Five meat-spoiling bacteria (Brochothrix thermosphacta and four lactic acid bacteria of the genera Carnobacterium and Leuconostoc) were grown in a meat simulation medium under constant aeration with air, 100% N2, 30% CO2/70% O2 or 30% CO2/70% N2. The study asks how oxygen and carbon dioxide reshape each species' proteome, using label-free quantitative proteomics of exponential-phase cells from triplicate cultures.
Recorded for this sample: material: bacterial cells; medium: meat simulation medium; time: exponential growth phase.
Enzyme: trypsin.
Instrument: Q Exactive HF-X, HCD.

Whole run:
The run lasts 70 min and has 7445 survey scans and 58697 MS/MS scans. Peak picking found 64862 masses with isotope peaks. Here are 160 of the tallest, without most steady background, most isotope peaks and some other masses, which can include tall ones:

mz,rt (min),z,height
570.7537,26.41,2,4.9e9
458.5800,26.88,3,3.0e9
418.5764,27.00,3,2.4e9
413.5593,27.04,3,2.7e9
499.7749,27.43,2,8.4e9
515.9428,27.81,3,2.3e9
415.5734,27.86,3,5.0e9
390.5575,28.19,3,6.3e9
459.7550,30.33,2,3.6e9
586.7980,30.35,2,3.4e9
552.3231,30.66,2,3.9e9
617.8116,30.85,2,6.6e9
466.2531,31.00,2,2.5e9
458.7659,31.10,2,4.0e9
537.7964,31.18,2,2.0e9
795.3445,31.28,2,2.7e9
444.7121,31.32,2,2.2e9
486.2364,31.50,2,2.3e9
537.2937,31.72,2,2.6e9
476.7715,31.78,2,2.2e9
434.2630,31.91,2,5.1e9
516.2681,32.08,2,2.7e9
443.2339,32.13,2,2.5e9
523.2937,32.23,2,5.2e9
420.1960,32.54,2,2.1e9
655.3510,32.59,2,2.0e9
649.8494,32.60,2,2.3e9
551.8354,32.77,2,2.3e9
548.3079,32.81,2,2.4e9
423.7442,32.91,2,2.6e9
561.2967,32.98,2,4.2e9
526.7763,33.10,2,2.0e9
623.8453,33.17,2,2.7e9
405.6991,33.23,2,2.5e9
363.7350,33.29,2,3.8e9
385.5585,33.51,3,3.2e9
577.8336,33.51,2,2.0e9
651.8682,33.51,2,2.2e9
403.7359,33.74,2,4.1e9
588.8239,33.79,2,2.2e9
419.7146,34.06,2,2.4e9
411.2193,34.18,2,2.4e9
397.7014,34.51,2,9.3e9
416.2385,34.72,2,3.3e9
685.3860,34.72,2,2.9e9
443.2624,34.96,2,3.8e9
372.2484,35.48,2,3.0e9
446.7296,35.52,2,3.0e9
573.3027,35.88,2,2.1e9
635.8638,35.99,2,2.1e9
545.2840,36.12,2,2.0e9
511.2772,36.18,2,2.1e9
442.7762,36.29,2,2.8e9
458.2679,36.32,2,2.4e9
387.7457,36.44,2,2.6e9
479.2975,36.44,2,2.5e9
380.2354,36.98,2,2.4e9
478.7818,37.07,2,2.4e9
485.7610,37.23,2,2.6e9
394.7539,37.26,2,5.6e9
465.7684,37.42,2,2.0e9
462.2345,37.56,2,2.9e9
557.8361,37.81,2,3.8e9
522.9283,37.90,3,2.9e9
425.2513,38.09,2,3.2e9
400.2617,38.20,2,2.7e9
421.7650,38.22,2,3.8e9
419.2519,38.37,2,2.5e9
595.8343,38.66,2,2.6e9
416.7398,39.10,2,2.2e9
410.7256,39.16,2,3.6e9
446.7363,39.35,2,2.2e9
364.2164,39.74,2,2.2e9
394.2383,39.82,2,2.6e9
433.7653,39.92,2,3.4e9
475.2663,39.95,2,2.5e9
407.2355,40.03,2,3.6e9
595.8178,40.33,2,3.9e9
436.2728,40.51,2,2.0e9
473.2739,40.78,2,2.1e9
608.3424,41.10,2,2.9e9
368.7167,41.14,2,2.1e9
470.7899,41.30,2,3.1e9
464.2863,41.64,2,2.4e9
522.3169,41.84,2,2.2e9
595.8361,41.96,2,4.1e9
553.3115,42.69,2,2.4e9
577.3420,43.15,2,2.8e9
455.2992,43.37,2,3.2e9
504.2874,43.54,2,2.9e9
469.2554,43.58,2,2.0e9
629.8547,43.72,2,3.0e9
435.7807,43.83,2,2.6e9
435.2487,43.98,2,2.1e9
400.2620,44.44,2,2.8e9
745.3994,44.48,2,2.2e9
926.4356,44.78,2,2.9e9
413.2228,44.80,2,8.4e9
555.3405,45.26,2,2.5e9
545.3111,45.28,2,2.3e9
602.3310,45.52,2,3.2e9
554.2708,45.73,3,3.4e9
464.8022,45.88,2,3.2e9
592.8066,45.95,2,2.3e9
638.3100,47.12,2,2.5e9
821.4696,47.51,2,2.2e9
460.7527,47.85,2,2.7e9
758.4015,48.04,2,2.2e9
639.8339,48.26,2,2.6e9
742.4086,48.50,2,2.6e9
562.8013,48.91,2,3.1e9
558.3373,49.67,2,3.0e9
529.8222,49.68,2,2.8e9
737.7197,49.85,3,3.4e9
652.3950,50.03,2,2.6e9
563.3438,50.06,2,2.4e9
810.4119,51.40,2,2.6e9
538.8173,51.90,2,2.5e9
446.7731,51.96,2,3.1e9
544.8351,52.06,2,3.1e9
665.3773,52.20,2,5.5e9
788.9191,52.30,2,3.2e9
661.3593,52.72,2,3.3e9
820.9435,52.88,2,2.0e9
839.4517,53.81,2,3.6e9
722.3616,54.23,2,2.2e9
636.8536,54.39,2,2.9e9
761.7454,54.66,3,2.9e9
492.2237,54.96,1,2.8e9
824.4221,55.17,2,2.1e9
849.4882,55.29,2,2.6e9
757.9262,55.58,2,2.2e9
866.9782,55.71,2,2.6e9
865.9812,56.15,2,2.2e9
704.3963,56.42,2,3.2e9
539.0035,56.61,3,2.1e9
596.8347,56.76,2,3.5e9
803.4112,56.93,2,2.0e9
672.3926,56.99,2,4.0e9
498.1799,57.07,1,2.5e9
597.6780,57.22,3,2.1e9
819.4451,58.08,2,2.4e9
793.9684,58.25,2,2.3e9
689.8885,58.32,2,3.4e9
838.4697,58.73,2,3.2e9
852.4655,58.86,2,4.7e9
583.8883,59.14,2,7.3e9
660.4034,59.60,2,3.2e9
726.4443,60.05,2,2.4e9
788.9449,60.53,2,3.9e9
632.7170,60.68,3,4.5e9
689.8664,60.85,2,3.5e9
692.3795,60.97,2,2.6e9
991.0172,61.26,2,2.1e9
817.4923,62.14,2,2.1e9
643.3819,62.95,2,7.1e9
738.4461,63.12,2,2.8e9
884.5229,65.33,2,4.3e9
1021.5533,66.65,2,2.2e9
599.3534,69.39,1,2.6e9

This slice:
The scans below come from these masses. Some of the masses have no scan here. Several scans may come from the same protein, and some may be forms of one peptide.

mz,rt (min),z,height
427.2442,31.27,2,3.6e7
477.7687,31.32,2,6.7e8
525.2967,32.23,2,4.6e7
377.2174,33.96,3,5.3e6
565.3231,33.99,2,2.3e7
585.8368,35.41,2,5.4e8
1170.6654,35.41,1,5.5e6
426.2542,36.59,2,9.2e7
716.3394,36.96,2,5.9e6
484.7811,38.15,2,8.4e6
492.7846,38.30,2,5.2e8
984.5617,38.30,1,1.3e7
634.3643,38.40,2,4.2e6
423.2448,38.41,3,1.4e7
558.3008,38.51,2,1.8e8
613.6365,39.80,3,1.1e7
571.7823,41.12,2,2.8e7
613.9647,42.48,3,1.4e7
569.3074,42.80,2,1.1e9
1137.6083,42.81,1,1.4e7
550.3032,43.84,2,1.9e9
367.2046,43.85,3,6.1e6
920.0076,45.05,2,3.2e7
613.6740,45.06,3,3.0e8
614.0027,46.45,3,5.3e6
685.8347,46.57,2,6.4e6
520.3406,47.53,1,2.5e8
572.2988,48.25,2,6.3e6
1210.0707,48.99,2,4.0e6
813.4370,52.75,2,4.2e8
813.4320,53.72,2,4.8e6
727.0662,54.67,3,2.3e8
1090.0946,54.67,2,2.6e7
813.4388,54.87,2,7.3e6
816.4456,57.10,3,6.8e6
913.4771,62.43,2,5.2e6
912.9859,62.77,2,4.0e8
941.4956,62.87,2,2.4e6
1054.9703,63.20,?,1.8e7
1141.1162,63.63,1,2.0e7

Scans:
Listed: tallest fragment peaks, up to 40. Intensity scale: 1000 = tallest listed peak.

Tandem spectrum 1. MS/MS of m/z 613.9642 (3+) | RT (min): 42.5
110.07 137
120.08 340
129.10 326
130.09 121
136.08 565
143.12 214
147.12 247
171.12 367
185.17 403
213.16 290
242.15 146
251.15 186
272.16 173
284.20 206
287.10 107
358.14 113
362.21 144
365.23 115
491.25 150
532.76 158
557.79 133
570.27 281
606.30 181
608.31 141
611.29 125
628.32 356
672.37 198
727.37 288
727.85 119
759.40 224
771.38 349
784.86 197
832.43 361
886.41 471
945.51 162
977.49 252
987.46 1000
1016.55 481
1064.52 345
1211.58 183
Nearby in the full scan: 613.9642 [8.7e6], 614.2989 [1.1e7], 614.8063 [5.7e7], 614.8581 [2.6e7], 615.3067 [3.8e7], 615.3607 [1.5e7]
Ion assignments:
  147.12 y1 +K
  362.21 y3 +TN
  491.25 y4 +E
  628.32 y5 +H
  977.49 y8 +SYV
  1064.52 y9 +S
  532.76 y9++
  1211.58 y10 +F
  606.30 y10++
  727.85 y13++ +GN(+0.98)A
  784.86 y14++ +N
  171.12 b2 +LG
  272.16 b3 +T
  129.10 y1-H2O
  130.09 y1-NH3
  611.29 b7-H2O
  143.12 a2
  287.10 internal NGN(+0.98)
  358.14 internal NGN(+0.98)A
  110.07 immonium H
  120.08 immonium F
  136.08 immonium Y
Peptide: LGTNGN(+0.98)AFSSYVHETNK
Match probability: 65%
Could also be: LGTN(+0.98)GNAFSSYVHETNK 20%
Localization is not certain.
Source protein: Homoserine dehydrogenase (hom, A0A1D2KIY0)

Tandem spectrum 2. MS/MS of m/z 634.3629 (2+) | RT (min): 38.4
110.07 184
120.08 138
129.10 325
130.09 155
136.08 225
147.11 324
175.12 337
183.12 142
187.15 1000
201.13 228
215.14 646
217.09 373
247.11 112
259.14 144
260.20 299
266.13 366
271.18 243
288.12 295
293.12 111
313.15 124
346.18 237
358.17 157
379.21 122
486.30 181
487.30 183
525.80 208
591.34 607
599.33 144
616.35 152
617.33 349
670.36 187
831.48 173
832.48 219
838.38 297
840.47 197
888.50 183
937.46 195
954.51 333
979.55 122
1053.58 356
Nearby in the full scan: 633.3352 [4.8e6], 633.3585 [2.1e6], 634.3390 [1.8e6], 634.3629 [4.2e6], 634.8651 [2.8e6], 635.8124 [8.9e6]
Ion assignments:
  147.11 y1 +K
  260.20 y2 +L
  599.33 y5 +SDH
  670.36 y6 +A
  840.47 y8 +GL
  954.51 y9 +N
  1053.58 y10 +V
  215.14 b2 +TI
  129.10 y1-H2O
  130.09 y1-NH3
  187.15 a2
  110.07 immonium H
Peptide: TIVNGLASDHLK
Match probability: 99%
Source protein: Homoserine dehydrogenase (hom, A0A1D2KIY0)

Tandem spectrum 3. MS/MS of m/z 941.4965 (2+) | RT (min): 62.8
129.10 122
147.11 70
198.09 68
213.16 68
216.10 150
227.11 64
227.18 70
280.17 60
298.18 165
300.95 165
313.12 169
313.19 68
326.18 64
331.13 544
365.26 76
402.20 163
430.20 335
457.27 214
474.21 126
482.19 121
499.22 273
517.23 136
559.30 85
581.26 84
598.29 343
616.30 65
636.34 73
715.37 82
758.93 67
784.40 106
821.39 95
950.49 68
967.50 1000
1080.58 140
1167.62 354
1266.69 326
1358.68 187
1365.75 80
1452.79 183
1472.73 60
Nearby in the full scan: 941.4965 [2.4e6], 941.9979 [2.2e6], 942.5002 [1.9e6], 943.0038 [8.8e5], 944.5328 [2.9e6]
Ion assignments:
  147.11 y1 +K
  636.34 y5
  967.50 y8 +PSF
  1080.58 y9 +I
  1167.62 y10 +S
  1266.69 y11 +V
  1365.75 y12 +V
  1452.79 y13 +S
  216.10 b2 +(+57.02)-GT
  331.13 b3 +D
  430.20 b4 +V
  517.23 b5 +S
  616.30 b6 +V
  715.37 b7 +V
  129.10 y1-H2O
  198.09 b2-H2O
  313.12 b3-H2O
  499.22 b5-H2O
  598.29 b6-H2O
  784.40 b8-H2O
  402.20 a4
  280.17 internal SIP-H2O
  298.18 internal SIP
  559.30 internal PSFNL
Peptide: (+57.02)-GTDVSVVSIPSFNLFDK
Match probability: 70%
Could also be: anything else 30%
Source protein: Transketolase (tkt, A0A1D2K664), if the peptide is right

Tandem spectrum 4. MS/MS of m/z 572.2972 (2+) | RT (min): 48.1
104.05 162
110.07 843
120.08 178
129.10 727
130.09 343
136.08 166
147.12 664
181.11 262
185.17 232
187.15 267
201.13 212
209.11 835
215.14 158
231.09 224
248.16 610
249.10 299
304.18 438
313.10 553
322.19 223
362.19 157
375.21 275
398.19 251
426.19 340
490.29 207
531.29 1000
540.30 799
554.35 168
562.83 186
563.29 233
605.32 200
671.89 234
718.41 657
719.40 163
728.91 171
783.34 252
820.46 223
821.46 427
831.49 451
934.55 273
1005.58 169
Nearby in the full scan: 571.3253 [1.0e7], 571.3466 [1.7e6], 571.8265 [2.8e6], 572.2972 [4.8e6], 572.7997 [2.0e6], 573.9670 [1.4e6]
Ion assignments:
  147.12 y1 +K
  248.16 y2 +T
  490.29 y4 +EI
  605.32 y5 +D
  718.41 y6 +L
  831.49 y7 +I
  313.10 b2 +(+27.99)-M(+15.99)H
  426.19 b3 +I
  783.34 b6 +LDE
  129.10 y1-H2O
  130.09 y1-NH3
  249.10 b2-CH4SO
  362.19 b3-CH4SO
  398.19 a3
  540.30 precursor-CH4SO++
  563.29 precursor-H2O++
  187.15 internal IT-CO
  215.14 internal IT
  104.05 immonium M
  110.07 immonium H
Peptide: (+27.99)-M(+15.99)HILDEITK
Match probability: 75%
Could also be: (+27.99)-MH(+15.99)ILDEITK 5%; anything else 20%
Localization is not certain.
Source protein: Large ribosomal subunit protein bL19 (rplS, A0A1D2L9U0), if the peptide is right

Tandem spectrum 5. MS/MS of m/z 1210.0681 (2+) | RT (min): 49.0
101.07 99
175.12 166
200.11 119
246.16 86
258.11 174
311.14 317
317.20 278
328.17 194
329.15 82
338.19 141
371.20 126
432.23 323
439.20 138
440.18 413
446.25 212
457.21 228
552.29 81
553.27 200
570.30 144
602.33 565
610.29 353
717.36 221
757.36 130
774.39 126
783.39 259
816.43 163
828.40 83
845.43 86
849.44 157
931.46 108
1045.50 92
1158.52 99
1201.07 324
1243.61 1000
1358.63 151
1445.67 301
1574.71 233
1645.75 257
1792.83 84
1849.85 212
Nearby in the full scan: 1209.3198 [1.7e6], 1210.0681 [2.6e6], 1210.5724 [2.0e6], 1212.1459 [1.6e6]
Ion assignments:
  175.12 y1 +R
  246.16 y2 +A
  317.20 y3 +A
  432.23 y4 +D
  602.33 y6 +GI
  717.36 y7 +D
  816.43 y8 +V
  931.46 y9 +D
  1045.50 y10 +N
  1243.61 y12 +PT
  1358.63 y13 +D
  1445.67 y14 +S
  1574.71 y15 +E
  1645.75 y16 +A
  1792.83 y17 +F
  1849.85 y18 +G
  200.11 b2 +QA
  328.17 b3 +Q
  457.21 b4 +E
  570.30 b5 +L
  774.39 b7 +GF
  845.43 b8 +A
  311.14 b3-NH3
  439.20 b4-H2O
  440.18 b4-NH3
  552.29 b5-H2O
  553.27 b5-NH3
  610.29 b6-NH3
  757.36 b7-NH3
  828.40 b8-NH3
  1158.52 b11-H2O
  101.07 a1
  1201.07 precursor-H2O++
  258.11 internal QE
  329.15 internal AQE
  371.20 internal QEL
Peptide: QAQELGFAESDPTNDVDGIDAAR
Match probability: 99%
Source protein: Homoserine dehydrogenase (hom, A0A1D2KIY0)

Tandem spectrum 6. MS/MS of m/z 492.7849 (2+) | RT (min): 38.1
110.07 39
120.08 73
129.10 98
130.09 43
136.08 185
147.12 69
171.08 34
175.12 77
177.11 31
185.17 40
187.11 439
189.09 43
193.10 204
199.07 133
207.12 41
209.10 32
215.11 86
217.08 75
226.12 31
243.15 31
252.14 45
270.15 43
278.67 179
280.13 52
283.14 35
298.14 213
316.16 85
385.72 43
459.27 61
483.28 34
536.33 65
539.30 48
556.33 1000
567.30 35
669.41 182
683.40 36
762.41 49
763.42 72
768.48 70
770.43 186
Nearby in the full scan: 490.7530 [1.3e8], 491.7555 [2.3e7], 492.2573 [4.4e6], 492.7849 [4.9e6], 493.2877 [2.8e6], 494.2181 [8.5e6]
Ion assignments:
  175.12 y1 +R
  459.27 y4 +NAV
  556.33 y5 +P
  278.67 y5++
  669.41 y6 +L
  768.48 y7 +V
  217.08 b2 +ES
  316.16 b3 +V
  539.30 y5-NH3
  199.07 b2-H2O
  298.14 b3-H2O
  189.09 a2
  187.11 internal SV
  283.14 internal PNA
Peptide: ESVLPNAVR
Match probability: 99%
Source protein: Transketolase (tkt, A0A1D2K664)

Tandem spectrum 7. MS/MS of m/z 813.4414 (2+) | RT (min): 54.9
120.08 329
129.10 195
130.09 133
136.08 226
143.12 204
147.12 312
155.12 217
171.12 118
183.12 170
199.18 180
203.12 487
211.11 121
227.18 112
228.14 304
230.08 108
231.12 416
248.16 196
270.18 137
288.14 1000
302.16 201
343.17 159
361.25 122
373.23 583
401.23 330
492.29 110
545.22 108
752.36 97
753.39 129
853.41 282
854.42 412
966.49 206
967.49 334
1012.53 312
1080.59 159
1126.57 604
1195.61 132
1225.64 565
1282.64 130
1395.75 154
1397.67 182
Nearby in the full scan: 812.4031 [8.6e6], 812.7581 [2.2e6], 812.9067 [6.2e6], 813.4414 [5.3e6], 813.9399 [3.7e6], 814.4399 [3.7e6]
Ion assignments:
  147.12 y1 +K
  248.16 y2 +T
  361.25 y3 +L
  492.29 y4 +M
  1012.53 y9
  1126.57 y10 +N
  1225.64 y11 +V
  1395.75 y13 +GI
  231.12 b2 +VM
  288.14 b3 +G
  401.23 b4 +I
  129.10 y1-H2O
  130.09 y1-NH3
  203.12 a2
  373.23 a4
  143.12 internal GI-CO
  171.12 internal GI
  270.18 internal GIV
  302.16 internal MGI
  120.08 immonium F
Peptide: VMGIVNGTTNFMLTK
Match probability: 90%
Source protein: Homoserine dehydrogenase (hom, A0A1D2KIY0)
Likely co-fragmented peptide: LNDSDLLTDDDFIK (2+), giving b2 228.14, b3 343.17, y6 752.36, y7 853.41, y8 966.49

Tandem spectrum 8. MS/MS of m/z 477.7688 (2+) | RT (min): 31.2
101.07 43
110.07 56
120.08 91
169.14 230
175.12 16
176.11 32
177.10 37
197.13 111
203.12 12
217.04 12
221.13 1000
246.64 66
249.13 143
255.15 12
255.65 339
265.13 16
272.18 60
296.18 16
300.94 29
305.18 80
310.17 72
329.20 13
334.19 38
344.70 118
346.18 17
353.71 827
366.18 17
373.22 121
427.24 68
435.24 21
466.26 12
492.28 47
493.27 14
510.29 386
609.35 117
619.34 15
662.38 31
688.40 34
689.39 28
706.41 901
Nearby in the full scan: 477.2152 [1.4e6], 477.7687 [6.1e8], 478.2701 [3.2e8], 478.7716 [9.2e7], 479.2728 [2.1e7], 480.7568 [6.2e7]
Ion assignments:
  175.12 y1 +R
  272.18 y2 +P
  373.22 y3 +T
  510.29 y4 +H
  255.65 y4++
  609.35 y5 +V
  305.18 y5++
  706.41 y6 +P
  353.71 y6++
  427.24 y7++ +F
  249.13 b2 +TF
  346.18 b3 +P
  255.15 y2-NH3
  492.28 y4-H2O
  246.64 y4-H2O++
  296.18 y5-H2O++
  688.40 y6-H2O
  689.39 y6-NH3
  344.70 y6-H2O++
  221.13 a2
  169.14 internal PV-CO
  197.13 internal PV
  334.19 internal PVH
  435.24 internal PVHT
  110.07 immonium H
  120.08 immonium F
Peptide: TFPVHTPR
Match probability: 99%
Source protein: Large ribosomal subunit protein bL19 (rplS, A0A1D2L9U0)

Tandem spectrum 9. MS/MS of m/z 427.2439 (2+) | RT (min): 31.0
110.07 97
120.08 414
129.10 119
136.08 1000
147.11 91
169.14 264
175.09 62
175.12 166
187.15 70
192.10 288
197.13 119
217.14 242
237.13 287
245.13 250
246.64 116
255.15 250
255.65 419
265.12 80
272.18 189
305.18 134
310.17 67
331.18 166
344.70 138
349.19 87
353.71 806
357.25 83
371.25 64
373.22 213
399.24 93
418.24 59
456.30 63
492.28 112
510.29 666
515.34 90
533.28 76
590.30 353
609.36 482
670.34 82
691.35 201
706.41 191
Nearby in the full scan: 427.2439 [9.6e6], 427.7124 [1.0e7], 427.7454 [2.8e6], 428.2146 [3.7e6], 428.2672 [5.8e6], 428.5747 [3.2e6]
Relative to scan 8, the neutral mass is about 101.05 Da lighter. Recurring here: that scan's y2, y3, y4, y4++, y5, y5++, y6 and y6++. Moved by the same mass: scan 8's b3 to 245.13 (b2 here).
Ion assignments:
  175.12 y1 +R
  272.18 y2 +P
  373.22 y3 +T
  510.29 y4 +H
  255.65 y4++
  609.36 y5 +V
  305.18 y5++
  706.41 y6 +P
  353.71 y6++
  245.13 b2 +FP
  255.15 y2-NH3
  492.28 y4-H2O
  246.64 y4-H2O++
  344.70 y6-H2O++
  331.18 b6-H2O++
  217.14 a2
  418.24 precursor-H2O++
  169.14 internal PV-CO
  197.13 internal PV
  110.07 immonium H
  120.08 immonium F
Peptide: FPVHTPR
Match probability: 99%
Source protein: Large ribosomal subunit protein bL19 (rplS, A0A1D2L9U0)

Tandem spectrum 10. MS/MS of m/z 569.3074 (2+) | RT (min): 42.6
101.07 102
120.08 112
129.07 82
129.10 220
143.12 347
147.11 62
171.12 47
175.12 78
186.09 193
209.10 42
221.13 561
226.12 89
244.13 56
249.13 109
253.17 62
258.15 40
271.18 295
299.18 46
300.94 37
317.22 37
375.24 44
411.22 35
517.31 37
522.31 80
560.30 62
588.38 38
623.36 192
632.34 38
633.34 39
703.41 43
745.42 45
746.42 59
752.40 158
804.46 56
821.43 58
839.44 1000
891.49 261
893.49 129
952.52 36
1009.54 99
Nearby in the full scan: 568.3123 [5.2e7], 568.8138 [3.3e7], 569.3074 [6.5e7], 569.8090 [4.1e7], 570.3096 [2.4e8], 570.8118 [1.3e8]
Ion assignments:
  175.12 y1 +R
  375.24 y3 +TV
  522.31 y4 +F
  623.36 y5 +T
  752.40 y6 +E
  839.44 y7 +S
  952.52 y8 +I
  1009.54 y9 +G
  129.07 b2 +GA
  186.09 b3 +G
  299.18 b4 +I
  821.43 y7-H2O
  411.22 y7-H2O++
  101.07 a2
  271.18 a4
  560.30 precursor-H2O++
  143.12 internal GI-CO
  171.12 internal GI
  221.13 internal TF-CO
  249.13 internal TF
  258.15 internal GIS
  120.08 immonium F
Peptide: GAGISETFTVR
Match probability: 99%
Source protein: Large ribosomal subunit protein bL19 (rplS, A0A1D2L9U0)

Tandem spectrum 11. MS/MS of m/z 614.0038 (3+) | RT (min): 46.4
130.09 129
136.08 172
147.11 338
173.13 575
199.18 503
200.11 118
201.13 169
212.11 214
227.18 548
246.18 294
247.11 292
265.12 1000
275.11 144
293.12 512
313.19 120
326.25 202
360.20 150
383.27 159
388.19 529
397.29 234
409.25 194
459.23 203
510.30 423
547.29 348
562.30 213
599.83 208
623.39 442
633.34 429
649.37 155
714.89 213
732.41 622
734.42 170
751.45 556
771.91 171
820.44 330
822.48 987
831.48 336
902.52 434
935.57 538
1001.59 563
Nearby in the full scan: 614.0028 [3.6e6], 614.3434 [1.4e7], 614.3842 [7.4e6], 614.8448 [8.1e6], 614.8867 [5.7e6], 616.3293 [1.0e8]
Ion assignments:
  147.11 y1 +K
  246.18 y2 +V
  599.83 y11++
  649.37 y12++ +V
  714.89 y13++ +M
  771.91 y14++ +N
  820.44 y15++ +P
  547.29 y15+++
  201.13 b2 +SI
  130.09 y1-NH3
  173.13 a2
Peptide: SIPNMVVIRPADGN(+0.98)EVK
Match probability: 80%
Could also be: anything else 20%
Source protein: Transketolase (tkt, A0A1D2K664), if the peptide is right

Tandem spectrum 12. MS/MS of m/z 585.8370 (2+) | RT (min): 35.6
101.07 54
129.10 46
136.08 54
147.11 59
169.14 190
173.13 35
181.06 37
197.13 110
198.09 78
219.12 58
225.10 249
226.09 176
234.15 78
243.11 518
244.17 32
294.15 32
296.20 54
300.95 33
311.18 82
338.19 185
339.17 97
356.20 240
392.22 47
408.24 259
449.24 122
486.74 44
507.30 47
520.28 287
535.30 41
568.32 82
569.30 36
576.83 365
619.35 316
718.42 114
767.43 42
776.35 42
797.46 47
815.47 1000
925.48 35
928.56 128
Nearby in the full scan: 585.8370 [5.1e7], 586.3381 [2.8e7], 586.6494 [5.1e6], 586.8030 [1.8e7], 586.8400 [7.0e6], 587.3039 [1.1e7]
Ion assignments:
  147.11 y1 +K
  234.15 y2 +S
  392.22 y4 +SA
  449.24 y5 +G
  520.28 y6 +A
  619.35 y7 +V
  718.42 y8 +V
  815.47 y9 +P
  408.24 y9++
  928.56 y10 +L
  243.11 b2 +QN
  356.20 b3 +L
  129.10 y1-H2O
  797.46 y9-H2O
  225.10 b2-H2O
  226.09 b2-NH3
  338.19 b3-H2O
  339.17 b3-NH3
  535.30 b5-NH3
  101.07 a1
  576.83 precursor-H2O++
  169.14 internal PV-CO
  197.13 internal PV
  296.20 internal PVV
Peptide: QNLPVVAGSASK
Match probability: 99%
Source protein: Transketolase (tkt, A0A1D2K664)

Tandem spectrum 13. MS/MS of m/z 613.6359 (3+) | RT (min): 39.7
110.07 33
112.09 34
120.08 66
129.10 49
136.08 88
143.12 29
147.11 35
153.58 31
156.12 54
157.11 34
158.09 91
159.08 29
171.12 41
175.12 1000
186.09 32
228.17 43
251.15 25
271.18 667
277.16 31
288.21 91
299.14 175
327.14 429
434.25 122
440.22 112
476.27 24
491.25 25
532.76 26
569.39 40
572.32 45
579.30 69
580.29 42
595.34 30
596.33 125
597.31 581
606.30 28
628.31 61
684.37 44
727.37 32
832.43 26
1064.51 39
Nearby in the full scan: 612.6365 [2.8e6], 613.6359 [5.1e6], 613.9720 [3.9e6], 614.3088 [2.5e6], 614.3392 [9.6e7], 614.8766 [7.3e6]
Ion assignments:
  147.11 y1 +K
  491.25 y4 +ETN
  727.37 y6 +VH
  1064.51 y9 +SSY
  532.76 y9++
  606.30 y10++ +F
  171.12 b2 +LG
  628.31 b7
  129.10 y1-H2O
  143.12 a2
  110.07 immonium H
  120.08 immonium F
  136.08 immonium Y
Peptide: LGTNGNAFSSYVHETNK
Match probability: 90%
Source protein: Homoserine dehydrogenase (hom, A0A1D2KIY0)

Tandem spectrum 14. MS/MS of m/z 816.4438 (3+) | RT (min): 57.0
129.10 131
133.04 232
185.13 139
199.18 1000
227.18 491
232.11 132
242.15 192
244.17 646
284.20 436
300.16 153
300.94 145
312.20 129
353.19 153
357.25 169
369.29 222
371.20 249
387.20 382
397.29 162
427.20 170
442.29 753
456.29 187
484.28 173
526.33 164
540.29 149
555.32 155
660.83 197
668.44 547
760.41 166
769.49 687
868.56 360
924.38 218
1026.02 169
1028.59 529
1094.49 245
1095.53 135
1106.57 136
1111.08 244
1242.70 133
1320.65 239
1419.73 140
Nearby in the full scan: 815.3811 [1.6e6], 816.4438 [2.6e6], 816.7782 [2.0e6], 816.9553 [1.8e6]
Ion assignments:
  244.17 y2 +PK
  357.25 y3 +L
  668.44 y6 +PTL
  769.49 y7 +T
  868.56 y8 +V
  1028.59 y9 +C(+57.02)
  1242.70 y11 +DV
  1026.02 y19++
  1111.08 y21++ +GI
  227.18 b2 +LL
  284.20 b3 +G
  397.29 b4 +I
  1106.57 b11
  1320.65 b13 +VD
  660.83 b13++
  1419.73 b14 +V
  129.10 y1-H2O
  199.18 a2
  369.29 a4
  185.13 internal IA
  242.15 internal GIA
  300.16 internal TPT
  312.20 internal PTL
  371.20 internal GIAE
  133.04 immonium C(cam)
Peptide: LLGIAEEHN(+0.98)GAVDVC(+57.02)VTPTLLPK
Match probability: 90%
Source protein: Homoserine dehydrogenase (hom, A0A1D2KIY0)

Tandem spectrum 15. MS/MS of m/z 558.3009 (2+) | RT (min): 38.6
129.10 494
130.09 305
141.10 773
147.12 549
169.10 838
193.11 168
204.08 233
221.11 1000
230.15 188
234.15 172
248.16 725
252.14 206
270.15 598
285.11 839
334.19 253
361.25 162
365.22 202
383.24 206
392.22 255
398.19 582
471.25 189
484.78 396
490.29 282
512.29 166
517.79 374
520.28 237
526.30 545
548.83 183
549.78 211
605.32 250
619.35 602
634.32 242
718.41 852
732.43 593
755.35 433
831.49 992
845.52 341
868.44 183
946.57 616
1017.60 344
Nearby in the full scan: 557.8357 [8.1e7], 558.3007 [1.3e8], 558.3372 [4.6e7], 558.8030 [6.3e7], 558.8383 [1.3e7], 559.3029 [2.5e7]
Ion assignments:
  147.12 y1 +K
  248.16 y2 +T
  361.25 y3 +I
  490.29 y4 +E
  605.32 y5 +D
  718.41 y6 +L
  831.49 y7 +I
  484.78 y8++ +H
  285.11 b2 +M(+15.99)H
  398.19 b3 +I
  755.35 b6 +LDE
  868.44 b7 +I
  129.10 y1-H2O
  130.09 y1-NH3
  230.15 y2-H2O
  221.11 b2-CH4SO
  334.19 b3-CH4SO
  526.30 precursor-CH4SO++
  549.78 precursor-NH3++
  471.25 internal ILDE
Peptide: M(+15.99)HILDEITK
Match probability: 99%
Source protein: Large ribosomal subunit protein bL19 (rplS, A0A1D2L9U0)

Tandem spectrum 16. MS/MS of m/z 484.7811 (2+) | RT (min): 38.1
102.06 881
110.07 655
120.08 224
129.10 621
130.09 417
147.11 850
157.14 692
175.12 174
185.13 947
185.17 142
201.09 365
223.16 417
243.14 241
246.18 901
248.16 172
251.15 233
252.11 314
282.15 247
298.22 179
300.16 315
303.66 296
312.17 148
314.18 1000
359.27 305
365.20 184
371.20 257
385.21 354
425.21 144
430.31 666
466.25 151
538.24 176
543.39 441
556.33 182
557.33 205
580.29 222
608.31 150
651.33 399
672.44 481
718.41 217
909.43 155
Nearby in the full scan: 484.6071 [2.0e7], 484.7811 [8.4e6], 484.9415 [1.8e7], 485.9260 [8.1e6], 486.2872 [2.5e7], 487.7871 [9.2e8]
Relative to scan 15, this peptide measures about 147.04 Da lighter. Shared peaks include scan 15's y1 and y2. Moved by the same mass: scan 15's b3 to 251.15 (b2 here), b6 to 608.31 (b5 here).
Ion assignments:
  147.11 y1 +K
  248.16 y2 +T
  251.15 b2 +HI
  608.31 b5 +LDE
  130.09 y1-NH3
  223.16 a2
  110.07 immonium H
Peptide: HILDEITK
Match probability: 98%
Source protein: Large ribosomal subunit protein bL19 (rplS, A0A1D2L9U0)

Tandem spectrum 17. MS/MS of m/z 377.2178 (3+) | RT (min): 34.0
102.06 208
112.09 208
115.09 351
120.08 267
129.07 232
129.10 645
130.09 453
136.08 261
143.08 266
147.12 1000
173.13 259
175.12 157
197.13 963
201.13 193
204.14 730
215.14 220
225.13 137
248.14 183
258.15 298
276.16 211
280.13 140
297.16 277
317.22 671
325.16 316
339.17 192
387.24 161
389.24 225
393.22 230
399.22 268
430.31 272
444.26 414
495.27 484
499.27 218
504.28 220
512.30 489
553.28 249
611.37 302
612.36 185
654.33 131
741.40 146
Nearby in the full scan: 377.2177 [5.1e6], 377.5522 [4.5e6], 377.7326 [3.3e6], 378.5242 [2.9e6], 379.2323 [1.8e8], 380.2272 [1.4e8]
Ion assignments:
  147.12 y1 +K
  276.16 y2 +E
  389.24 y3 +L
  504.28 y4 +D
  387.24 y6++ +RL
  444.26 y7++ +N
  741.40 b6
  129.10 y1-H2O
  130.09 y1-NH3
  258.15 y2-H2O
  225.13 b2-H2O
  339.17 b3-H2O
  495.27 b4-H2O
  248.14 b4-H2O++
  102.06 a1
  215.14 a2
  499.27 internal NRLD
  112.09 immonium R-NH3
Peptide: EINRLDLEK
Match probability: 99%
Source protein: Thymidylate kinase (tmk, A0A1D2KF56)

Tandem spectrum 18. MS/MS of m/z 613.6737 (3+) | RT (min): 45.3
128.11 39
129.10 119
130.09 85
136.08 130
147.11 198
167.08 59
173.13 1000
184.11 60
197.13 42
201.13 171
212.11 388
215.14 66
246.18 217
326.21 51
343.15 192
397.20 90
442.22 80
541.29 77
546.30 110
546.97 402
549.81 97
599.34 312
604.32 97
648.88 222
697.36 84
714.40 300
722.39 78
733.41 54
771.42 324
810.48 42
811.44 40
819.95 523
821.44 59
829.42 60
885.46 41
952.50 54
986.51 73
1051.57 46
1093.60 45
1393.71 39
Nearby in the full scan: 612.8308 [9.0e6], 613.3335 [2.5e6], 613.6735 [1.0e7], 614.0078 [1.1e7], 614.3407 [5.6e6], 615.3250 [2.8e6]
Ion assignments:
  147.11 y1 +K
  246.18 y2 +V
  546.30 y5 +GNE
  829.42 y8 +PAD
  549.81 y10++ +IR
  599.34 y11++ +V
  648.88 y12++ +V
  714.40 y13++ +M
  771.42 y14++ +N
  819.95 y15++ +P
  546.97 y15+++
  201.13 b2 +SI
  129.10 y1-H2O
  130.09 y1-NH3
  541.29 y10-NH3++
  811.44 y15-NH3++
  173.13 a2
  184.11 internal PN-CO
  212.11 internal PN
  343.15 internal PNM
  442.22 internal PNMV
Peptide: SIPNMVVIRPADGNEVK
Match probability: 99%
Source protein: Transketolase (tkt, A0A1D2K664)

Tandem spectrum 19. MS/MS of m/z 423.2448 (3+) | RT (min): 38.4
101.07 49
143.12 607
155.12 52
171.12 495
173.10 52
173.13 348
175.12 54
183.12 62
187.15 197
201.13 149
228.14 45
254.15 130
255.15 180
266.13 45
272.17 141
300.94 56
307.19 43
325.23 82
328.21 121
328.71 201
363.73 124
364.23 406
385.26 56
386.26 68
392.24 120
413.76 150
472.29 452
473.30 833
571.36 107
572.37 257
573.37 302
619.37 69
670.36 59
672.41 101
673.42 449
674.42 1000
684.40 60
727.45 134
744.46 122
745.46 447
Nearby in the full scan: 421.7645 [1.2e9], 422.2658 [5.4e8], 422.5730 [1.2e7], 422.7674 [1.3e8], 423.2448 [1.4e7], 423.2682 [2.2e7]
Ion assignments:
  670.36 y6
  187.15 a2
Peptide: TIVNGLASDHLK
Match probability: 60%
Could also be: anything else 40%
Source protein: Homoserine dehydrogenase (hom, A0A1D2KIY0), if the peptide is right

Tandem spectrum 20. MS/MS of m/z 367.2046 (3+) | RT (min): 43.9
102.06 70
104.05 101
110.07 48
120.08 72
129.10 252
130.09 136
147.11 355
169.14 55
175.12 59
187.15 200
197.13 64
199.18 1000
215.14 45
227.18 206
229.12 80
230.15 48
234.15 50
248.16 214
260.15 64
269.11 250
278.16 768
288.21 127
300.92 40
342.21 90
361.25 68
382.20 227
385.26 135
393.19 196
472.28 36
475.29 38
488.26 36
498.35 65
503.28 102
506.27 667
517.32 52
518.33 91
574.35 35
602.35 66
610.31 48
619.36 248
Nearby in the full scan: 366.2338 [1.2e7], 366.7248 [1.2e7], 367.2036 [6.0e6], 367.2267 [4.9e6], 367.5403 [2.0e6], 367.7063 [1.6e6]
Compared with scan 15, this peptide measures about 16.00 Da lighter. Recurring here: that scan's y1, y2 and y3. Moved by the same mass: that scan's b2 to 269.11, b3 to 382.20.
Ion assignments:
  147.11 y1 +K
  248.16 y2 +T
  361.25 y3 +I
  269.11 b2 +MH
  382.20 b3 +I
  610.31 b5 +LD
  129.10 y1-H2O
  130.09 y1-NH3
  230.15 y2-H2O
  472.28 y4-H2O
  342.21 internal ILD
  102.06 immonium E
  104.05 immonium M
  110.07 immonium H
Peptide: MHILDEITK
Match probability: 99%
Source protein: Large ribosomal subunit protein bL19 (rplS, A0A1D2L9U0)

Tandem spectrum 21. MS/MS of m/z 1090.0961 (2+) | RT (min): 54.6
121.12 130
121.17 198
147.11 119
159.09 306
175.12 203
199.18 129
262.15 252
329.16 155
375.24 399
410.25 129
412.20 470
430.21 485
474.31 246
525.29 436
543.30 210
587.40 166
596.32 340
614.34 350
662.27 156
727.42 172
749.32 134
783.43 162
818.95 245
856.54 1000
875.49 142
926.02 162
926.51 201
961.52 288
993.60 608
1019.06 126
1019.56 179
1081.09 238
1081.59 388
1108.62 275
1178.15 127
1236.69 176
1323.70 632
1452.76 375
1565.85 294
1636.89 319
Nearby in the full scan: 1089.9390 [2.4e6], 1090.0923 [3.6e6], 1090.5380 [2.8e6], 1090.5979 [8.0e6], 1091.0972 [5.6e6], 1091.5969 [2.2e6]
Ion assignments:
  175.12 y1 +R
  262.15 y2 +S
  375.24 y3 +L
  474.31 y4 +V
  587.40 y5 +L
  856.54 y8 +PTA
  993.60 y9 +H
  1108.62 y10 +D
  1236.69 y11 +Q
  1452.76 y13 +ES
  1565.85 y14 +L
  783.43 y14++
  1636.89 y15 +A
  818.95 y15++
  875.49 y16++ +I
  926.02 y17++ +T
  1019.06 y18++ +W
  329.16 b3 +AAW
  430.21 b4 +T
  543.30 b5 +I
  614.34 b6 +A
  727.42 b7 +L
  412.20 b4-H2O
  525.29 b5-H2O
  596.32 b6-H2O
  1081.09 precursor-H2O++
  1081.59 precursor-NH3++
  159.09 immonium W
  926.51 y17++ iso1
  1019.56 y18++ iso1
Peptide: AAWTIALESQDHPTALVLSR
Match probability: 99%
Source protein: Transketolase (tkt, A0A1D2K664)

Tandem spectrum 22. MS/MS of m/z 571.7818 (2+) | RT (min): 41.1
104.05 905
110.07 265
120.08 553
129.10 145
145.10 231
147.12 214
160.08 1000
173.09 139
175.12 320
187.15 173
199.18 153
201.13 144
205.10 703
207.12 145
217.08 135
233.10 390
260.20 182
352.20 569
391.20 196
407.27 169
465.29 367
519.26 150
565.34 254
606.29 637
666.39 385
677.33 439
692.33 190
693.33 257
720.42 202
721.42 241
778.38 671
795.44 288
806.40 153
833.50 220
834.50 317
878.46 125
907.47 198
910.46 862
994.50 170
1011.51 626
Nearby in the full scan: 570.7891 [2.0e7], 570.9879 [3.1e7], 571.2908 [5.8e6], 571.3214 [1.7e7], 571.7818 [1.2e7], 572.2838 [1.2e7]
Ion assignments:
  147.12 y1 +K
  260.20 y2 +L
  407.27 y3 +F
  565.34 y5 +GT
  666.39 y6 +T
  795.44 y7 +E
  910.46 y8 +D
  1011.51 y9 +T
  233.10 b2 +MT
  129.10 y1-H2O
  205.10 a2
  104.05 immonium M
  120.08 immonium F
Peptide: MTDETGTFLK
Match probability: 99%
Source protein: Homoserine dehydrogenase (hom, A0A1D2KIY0)

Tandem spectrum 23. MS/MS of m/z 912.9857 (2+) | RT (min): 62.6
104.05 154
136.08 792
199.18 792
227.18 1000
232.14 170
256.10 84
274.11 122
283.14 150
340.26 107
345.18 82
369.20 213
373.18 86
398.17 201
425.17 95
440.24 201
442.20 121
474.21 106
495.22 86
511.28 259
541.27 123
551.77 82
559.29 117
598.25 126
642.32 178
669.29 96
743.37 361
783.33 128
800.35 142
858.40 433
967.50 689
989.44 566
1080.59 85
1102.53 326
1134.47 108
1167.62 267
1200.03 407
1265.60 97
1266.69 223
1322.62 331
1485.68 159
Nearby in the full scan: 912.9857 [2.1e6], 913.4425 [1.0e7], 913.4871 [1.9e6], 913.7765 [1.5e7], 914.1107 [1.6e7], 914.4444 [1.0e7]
Ion assignments:
  967.50 y8
  1080.59 y9 +I
  1167.62 y10 +S
  1266.69 y11 +V
  274.11 b3 +GTD
  373.18 b4 +V
  256.10 b3-H2O
  442.20 b5-H2O
  541.27 b6-H2O
  345.18 a4
Peptide: GTDVSVVSIPSFNLFDK
Match probability: 90%
Source protein: Transketolase (tkt, A0A1D2K664)
Likely co-fragmented peptide: LILPGQDAEANMYGYLMDTMAAHGR (3+), giving b2 227.18, y2 232.14, b3 340.26, y3 369.20, y4 440.24, y5 511.28, y6 642.32, y7 743.37, y8 858.40, y9 989.44, y10 1102.53, y11 1265.60, y12 1322.62, y13 1485.68

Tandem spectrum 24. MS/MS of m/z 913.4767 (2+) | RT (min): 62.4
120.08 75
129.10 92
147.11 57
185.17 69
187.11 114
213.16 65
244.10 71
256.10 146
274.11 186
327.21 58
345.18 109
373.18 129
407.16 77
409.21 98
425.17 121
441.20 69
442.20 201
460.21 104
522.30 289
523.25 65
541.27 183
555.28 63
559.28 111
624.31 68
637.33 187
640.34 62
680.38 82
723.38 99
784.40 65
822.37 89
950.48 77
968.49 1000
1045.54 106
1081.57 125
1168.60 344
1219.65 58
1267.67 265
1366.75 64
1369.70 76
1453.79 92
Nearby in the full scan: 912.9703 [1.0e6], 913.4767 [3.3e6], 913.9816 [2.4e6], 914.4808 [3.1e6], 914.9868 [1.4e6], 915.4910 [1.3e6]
Relative to scan 23, this peptide measures about 0.98 Da heavier. Recurring here: scan 23's b3 and b4. Moved by the same mass: scan 23's y8 to 968.49, y9 to 1081.57, y10 to 1168.60, y11 to 1267.67.
Ion assignments:
  147.11 y1 +K
  409.21 y3 +FD
  522.30 y4 +L
  637.33 y5 +N(+0.98)
  784.40 y6 +F
  968.49 y8 +PS
  1081.57 y9 +I
  1168.60 y10 +S
  1267.67 y11 +V
  1366.75 y12 +V
  1453.79 y13 +S
  274.11 b3 +GTD
  373.18 b4 +V
  460.21 b5 +S
  559.28 b6 +V
  129.10 y1-H2O
  950.48 y8-H2O
  256.10 b3-H2O
  442.20 b5-H2O
  541.27 b6-H2O
  640.34 b7-H2O
  345.18 a4
  187.11 internal VS
  120.08 immonium F
Peptide: GTDVSVVSIPSFN(+0.98)LFDK
Match probability: 99%
Source protein: Transketolase (tkt, A0A1D2K664)

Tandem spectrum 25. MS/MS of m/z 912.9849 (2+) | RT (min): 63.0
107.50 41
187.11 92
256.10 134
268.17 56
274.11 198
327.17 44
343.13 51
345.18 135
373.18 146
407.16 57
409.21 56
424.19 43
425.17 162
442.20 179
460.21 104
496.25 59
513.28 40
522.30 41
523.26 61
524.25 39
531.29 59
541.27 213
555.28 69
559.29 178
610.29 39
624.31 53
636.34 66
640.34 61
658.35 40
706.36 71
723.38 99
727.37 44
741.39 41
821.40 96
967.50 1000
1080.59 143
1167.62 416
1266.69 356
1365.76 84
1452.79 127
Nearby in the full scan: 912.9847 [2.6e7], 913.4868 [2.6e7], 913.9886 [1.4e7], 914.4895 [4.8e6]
The same precursor as scan 23 and at about the same time. The peaks in common include scan 23's b3, b4, y8, y9, y10 and y11.
Ion assignments:
  409.21 y3 +FDK
  522.30 y4 +L
  636.34 y5 +N
  967.50 y8 +PSF
  1080.59 y9 +I
  1167.62 y10 +S
  1266.69 y11 +V
  1365.76 y12 +V
  1452.79 y13 +S
  274.11 b3 +GTD
  373.18 b4 +V
  460.21 b5 +S
  559.29 b6 +V
  658.35 b7 +V
  256.10 b3-H2O
  442.20 b5-H2O
  541.27 b6-H2O
  640.34 b7-H2O
  727.37 b8-H2O
  345.18 a4
  187.11 internal VS
Peptide: GTDVSVVSIPSFNLFDK
Match probability: 99%
Source protein: Transketolase (tkt, A0A1D2K664)

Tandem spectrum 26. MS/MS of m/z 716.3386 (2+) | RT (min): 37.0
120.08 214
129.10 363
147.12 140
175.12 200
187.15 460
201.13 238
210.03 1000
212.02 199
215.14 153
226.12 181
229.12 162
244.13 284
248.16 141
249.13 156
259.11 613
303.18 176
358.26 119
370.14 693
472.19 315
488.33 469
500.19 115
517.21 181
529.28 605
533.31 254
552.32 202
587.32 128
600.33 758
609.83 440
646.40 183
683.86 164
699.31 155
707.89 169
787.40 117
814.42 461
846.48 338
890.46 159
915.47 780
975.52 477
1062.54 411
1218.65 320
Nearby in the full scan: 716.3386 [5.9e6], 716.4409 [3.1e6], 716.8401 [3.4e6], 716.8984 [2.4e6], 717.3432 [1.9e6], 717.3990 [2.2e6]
Ion assignments:
  175.12 y1 +R
  303.18 y2 +Q
  529.28 y4 +PE
  814.42 y7 +VDA
  915.47 y8 +T
  1062.54 y9 +F
  370.14 b4
  517.21 b5 +F
  500.19 b5-NH3
  120.08 immonium F
Peptide: SD(-18.01)GQFTVDAPEQR
Match probability: 55%
Could also be: S(-18.01)DGQFTVDAPEQR 35%
Localization is not certain.
Source protein: Transketolase (tkt, A0A1D2K664)

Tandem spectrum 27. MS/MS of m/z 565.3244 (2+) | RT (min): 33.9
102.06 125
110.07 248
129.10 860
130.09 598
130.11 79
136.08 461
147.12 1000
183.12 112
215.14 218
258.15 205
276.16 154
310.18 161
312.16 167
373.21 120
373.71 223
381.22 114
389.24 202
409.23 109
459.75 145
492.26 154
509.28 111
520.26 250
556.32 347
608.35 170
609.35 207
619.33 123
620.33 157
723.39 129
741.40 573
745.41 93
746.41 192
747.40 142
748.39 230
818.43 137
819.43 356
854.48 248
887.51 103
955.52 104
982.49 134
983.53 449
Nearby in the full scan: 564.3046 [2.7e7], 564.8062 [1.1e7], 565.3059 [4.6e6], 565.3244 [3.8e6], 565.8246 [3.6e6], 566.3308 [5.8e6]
The same neutral mass as scan 17, in a different charge state and at about the same time. Shared peaks include that scan's b6, y1, y2 and y3.
Ion assignments:
  147.12 y1 +K
  276.16 y2 +E
  389.24 y3 +L
  887.51 y7
  741.40 b6
  854.48 b7 +L
  983.53 b8 +E
  492.26 b8++
  129.10 y1-H2O
  130.09 y1-NH3
  258.15 y2-H2O
  609.35 b5-NH3
  723.39 b6-H2O
  102.06 a1
  215.14 a2
  556.32 precursor-H2O++
  130.11 y1-H2O iso1
Peptide: EINRLDLEK
Match probability: 99%
Source protein: Thymidylate kinase (tmk, A0A1D2KF56)

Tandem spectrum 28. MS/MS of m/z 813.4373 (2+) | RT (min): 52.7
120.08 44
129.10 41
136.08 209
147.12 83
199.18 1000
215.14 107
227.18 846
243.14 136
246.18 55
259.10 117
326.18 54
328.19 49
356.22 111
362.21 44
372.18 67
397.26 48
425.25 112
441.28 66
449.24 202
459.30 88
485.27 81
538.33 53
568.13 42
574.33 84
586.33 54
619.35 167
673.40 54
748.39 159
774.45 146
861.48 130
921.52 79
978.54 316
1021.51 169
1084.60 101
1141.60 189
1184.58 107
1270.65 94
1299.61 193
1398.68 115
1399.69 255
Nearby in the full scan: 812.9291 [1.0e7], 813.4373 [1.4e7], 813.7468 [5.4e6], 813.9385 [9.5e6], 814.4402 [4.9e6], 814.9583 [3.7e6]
Ion assignments:
  147.12 y1 +K
  246.18 y2 +V
  459.30 y4 +NV
  574.33 y5 +D
  673.40 y6 +V
  774.45 y7 +T
  921.52 y8 +F
  978.54 y9 +G
  1141.60 y10 +Y
  1270.65 y11 +E
  1399.69 y12 +E
  227.18 b2 +II
  356.22 b3 +E
  485.27 b4 +E
  129.10 y1-H2O
  199.18 a2
  215.14 internal IE-CO
  243.14 internal IE
  259.10 internal EE
  372.18 internal IEE
  120.08 immonium F
  136.08 immonium Y
Peptide: IIEEYGFTVDNVVK
Match probability: 99%
Source protein: Transketolase (tkt, A0A1D2K664)
Likely co-fragmented peptide: LLVDYC(+57.02)IEGISNTK (2+), giving y3 362.21, b4 441.28, y4 449.24, y6 619.35, y7 748.39, y8 861.48, y9 1021.51, y10 1184.58, y11 1299.61, y12 1398.68

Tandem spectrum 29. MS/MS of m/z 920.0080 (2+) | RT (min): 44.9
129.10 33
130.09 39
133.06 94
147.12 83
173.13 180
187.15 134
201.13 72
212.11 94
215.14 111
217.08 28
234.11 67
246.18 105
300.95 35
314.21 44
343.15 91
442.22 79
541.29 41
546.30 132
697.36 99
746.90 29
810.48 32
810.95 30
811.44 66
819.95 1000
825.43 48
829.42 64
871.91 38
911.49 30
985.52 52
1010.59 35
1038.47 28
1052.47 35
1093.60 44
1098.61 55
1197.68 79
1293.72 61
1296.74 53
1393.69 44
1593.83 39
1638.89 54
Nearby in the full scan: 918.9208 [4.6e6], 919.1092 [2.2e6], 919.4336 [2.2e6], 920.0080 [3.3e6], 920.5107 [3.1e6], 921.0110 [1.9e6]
Same neutral mass as scan 18, in a different charge state and at about the same time. The peaks in common include that scan's b2, y1, y2, y5, y8 and y15++.
Ion assignments:
  147.12 y1 +K
  246.18 y2 +V
  546.30 y5 +GNE
  829.42 y8 +PAD
  985.52 y9 +R
  1098.61 y10 +I
  1197.68 y11 +V
  1296.74 y12 +V
  1638.89 y15 +PNM
  819.95 y15++
  201.13 b2 +SI
  1010.59 b9
  1293.72 b12 +PAD
  1593.83 b15 +GNE
  129.10 y1-H2O
  130.09 y1-NH3
  541.29 y10-NH3++
  810.95 y15-H2O++
  811.44 y15-NH3++
  173.13 a2
  911.49 precursor-NH3++
  212.11 internal PN
  343.15 internal PNM
  442.22 internal PNMV
Peptide: SIPNMVVIRPADGNEVK
Match probability: 99%
Source protein: Transketolase (tkt, A0A1D2K664)

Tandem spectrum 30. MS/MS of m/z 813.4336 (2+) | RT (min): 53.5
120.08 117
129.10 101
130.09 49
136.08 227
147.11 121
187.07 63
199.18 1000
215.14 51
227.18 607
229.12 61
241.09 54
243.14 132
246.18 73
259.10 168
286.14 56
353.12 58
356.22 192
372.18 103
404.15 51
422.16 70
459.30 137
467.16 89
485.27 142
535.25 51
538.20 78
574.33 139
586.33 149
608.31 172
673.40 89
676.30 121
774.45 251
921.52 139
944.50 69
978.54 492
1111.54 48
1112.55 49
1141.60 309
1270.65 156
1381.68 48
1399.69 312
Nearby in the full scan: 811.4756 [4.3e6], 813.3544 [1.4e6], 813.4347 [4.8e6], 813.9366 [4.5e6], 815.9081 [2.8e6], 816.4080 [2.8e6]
The same precursor as scan 28. Recurring here: scan 28's y5, y6, y7, y8, y9, y10, y11 and y12.
Ion assignments:
  147.11 y1 +K
  246.18 y2 +V
  459.30 y4 +NV
  574.33 y5 +D
  673.40 y6 +V
  774.45 y7 +T
  921.52 y8 +F
  978.54 y9 +G
  1141.60 y10 +Y
  1270.65 y11 +E
  1399.69 y12 +E
  227.18 b2 +II
  356.22 b3 +E
  485.27 b4 +E
  129.10 y1-H2O
  130.09 y1-NH3
  1381.68 y12-H2O
  199.18 a2
  215.14 internal IE-CO
  241.09 internal EE-H2O
  243.14 internal IE
  259.10 internal EE
  372.18 internal IEE
  404.15 internal EEY-H2O
  422.16 internal EEY
  535.25 internal IEEY
  120.08 immonium F
  136.08 immonium Y
Peptide: IIEEYGFTVDNVVK
Match probability: 99%
Source protein: Transketolase (tkt, A0A1D2K664)

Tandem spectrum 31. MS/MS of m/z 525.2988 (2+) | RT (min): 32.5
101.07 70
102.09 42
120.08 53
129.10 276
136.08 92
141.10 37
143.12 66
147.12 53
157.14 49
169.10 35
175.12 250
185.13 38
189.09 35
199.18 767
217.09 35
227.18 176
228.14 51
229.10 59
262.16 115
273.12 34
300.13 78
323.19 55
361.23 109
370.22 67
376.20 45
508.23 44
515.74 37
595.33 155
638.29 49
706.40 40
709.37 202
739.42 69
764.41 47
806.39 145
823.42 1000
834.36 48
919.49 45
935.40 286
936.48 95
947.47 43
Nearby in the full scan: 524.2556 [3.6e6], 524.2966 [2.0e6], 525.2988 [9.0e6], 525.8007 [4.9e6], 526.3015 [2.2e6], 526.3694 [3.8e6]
Ion assignments:
  175.12 y1 +R
  262.16 y2 +S
  361.23 y3 +V
  595.33 y5 +AY
  709.37 y6 +N
  823.42 y7 +N
  227.18 b2 +II
  806.39 y7-NH3
  919.49 y8-NH3
  199.18 a2
  228.14 internal IN
  229.10 internal NN
  300.13 internal NNA
  136.08 immonium Y
Peptide: IINNAYVSR
Match probability: 99%
Source protein: XkdX family protein (CNY62_01440, A0A291KDC0)

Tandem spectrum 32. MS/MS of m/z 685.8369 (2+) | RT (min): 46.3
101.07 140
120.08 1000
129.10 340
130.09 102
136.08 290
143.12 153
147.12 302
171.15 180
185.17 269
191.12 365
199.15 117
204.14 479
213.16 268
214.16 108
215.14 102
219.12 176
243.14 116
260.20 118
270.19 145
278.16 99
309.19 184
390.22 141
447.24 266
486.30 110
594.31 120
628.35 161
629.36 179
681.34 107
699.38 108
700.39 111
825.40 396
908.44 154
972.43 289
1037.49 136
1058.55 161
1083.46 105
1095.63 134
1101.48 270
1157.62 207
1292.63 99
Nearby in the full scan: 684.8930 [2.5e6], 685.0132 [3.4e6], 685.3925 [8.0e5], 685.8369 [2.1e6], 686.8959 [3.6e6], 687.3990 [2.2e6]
Ion assignments:
  147.12 y1 +K
  204.14 y2 +G
  390.22 y3 +W
  447.24 y4 +G
  594.31 y5 +F
  681.34 y6 +S
  825.40 y8 +GS
  972.43 y9 +M(+15.99)
  1101.48 y10 +E
  270.19 b3 +VGI
  130.09 y1-NH3
  908.44 y9-CH4SO
  1037.49 y10-CH4SO
  1083.46 y10-H2O
  129.10 a2
  215.14 internal IE-CO
  243.14 internal IE
  120.08 immonium F
Peptide: VGIEM(+15.99)GSSFGWGK
Match probability: 99%
Source protein: Transketolase (tkt, A0A1D2K664)

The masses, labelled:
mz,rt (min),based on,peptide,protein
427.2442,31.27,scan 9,FPVHTPR,rplS
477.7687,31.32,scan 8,TFPVHTPR,rplS
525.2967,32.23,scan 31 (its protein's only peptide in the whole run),IINNAYVSR,XkdX family protein (A0A291KDC0) (rests on one peptide)
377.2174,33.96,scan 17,EINRLDLEK,tmk
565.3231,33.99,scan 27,EINRLDLEK,tmk
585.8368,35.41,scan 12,QNLPVVAGSASK,tkt
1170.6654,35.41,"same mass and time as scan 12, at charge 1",QNLPVVAGSASK,tkt
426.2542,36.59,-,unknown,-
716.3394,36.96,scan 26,SD(-18.01)GQFTVDAPEQR (site uncertain),tkt
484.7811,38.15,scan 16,HILDEITK,rplS
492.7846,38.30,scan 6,ESVLPNAVR,tkt
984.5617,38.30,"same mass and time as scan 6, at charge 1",ESVLPNAVR,tkt
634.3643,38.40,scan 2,TIVNGLASDHLK,hom
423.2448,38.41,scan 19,TIVNGLASDHLK (uncertain),"hom, if the peptide is right"
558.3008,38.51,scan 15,M(+15.99)HILDEITK,rplS
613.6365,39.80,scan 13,LGTNGNAFSSYVHETNK,hom
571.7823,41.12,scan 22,MTDETGTFLK,hom
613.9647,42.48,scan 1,LGTNGN(+0.98)AFSSYVHETNK (site uncertain),hom
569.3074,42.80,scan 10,GAGISETFTVR,rplS
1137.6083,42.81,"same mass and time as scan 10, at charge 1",GAGISETFTVR,rplS
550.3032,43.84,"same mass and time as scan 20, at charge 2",MHILDEITK,rplS
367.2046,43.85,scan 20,MHILDEITK,rplS
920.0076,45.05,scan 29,SIPNMVVIRPADGNEVK,tkt
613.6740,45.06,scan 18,SIPNMVVIRPADGNEVK,tkt
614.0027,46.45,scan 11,SIPNMVVIRPADGN(+0.98)EVK (uncertain),"tkt, if the peptide is right"
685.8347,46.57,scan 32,VGIEM(+15.99)GSSFGWGK,tkt
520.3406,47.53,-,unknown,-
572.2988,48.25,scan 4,(+27.99)-M(+15.99)HILDEITK (uncertain),"rplS, if the peptide is right"
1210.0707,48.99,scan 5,QAQELGFAESDPTNDVDGIDAAR,hom
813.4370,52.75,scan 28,IIEEYGFTVDNVVK,tkt
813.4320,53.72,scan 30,IIEEYGFTVDNVVK,tkt
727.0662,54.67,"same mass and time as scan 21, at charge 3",AAWTIALESQDHPTALVLSR,tkt
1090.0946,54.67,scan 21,AAWTIALESQDHPTALVLSR,tkt
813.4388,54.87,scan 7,VMGIVNGTTNFMLTK,hom
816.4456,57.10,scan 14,LLGIAEEHN(+0.98)GAVDVC(+57.02)VTPTLLPK,hom
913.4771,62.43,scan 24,GTDVSVVSIPSFN(+0.98)LFDK,tkt
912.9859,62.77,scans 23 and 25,GTDVSVVSIPSFNLFDK,tkt
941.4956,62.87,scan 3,(+57.02)-GTDVSVVSIPSFNLFDK (uncertain),"tkt, if the peptide is right"
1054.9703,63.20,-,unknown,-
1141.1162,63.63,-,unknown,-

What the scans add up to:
- Scans 1, 2, 5, 7, 13, 14 and 22: 6 peptides of Homoserine dehydrogenase (hom, A0A1D2KIY0). These scans cover residues 141-152, 154-168, 182-204, 248-270, 323-339 and 355-364 of its 426 residues. Scan 19 may belong here too.
- Scans 6, 12, 18, 21, 23, 24, 25, 26, 28, 29, 30 and 32: 8 peptides of Transketolase (tkt, A0A1D2K664). These scans cover residues 390-402, 483-531, 576-592, 599-607, 610-622 and 645-658 of its 663 residues. Scans 3 and 11 may belong here too.
- Scans 8, 9, 10, 15, 16 and 20: 5 peptides of Large ribosomal subunit protein bL19 (rplS, A0A1D2L9U0). These scans cover residues 1-9, 51-61 and 72-79 of its 114 residues. Scan 4 may belong here too.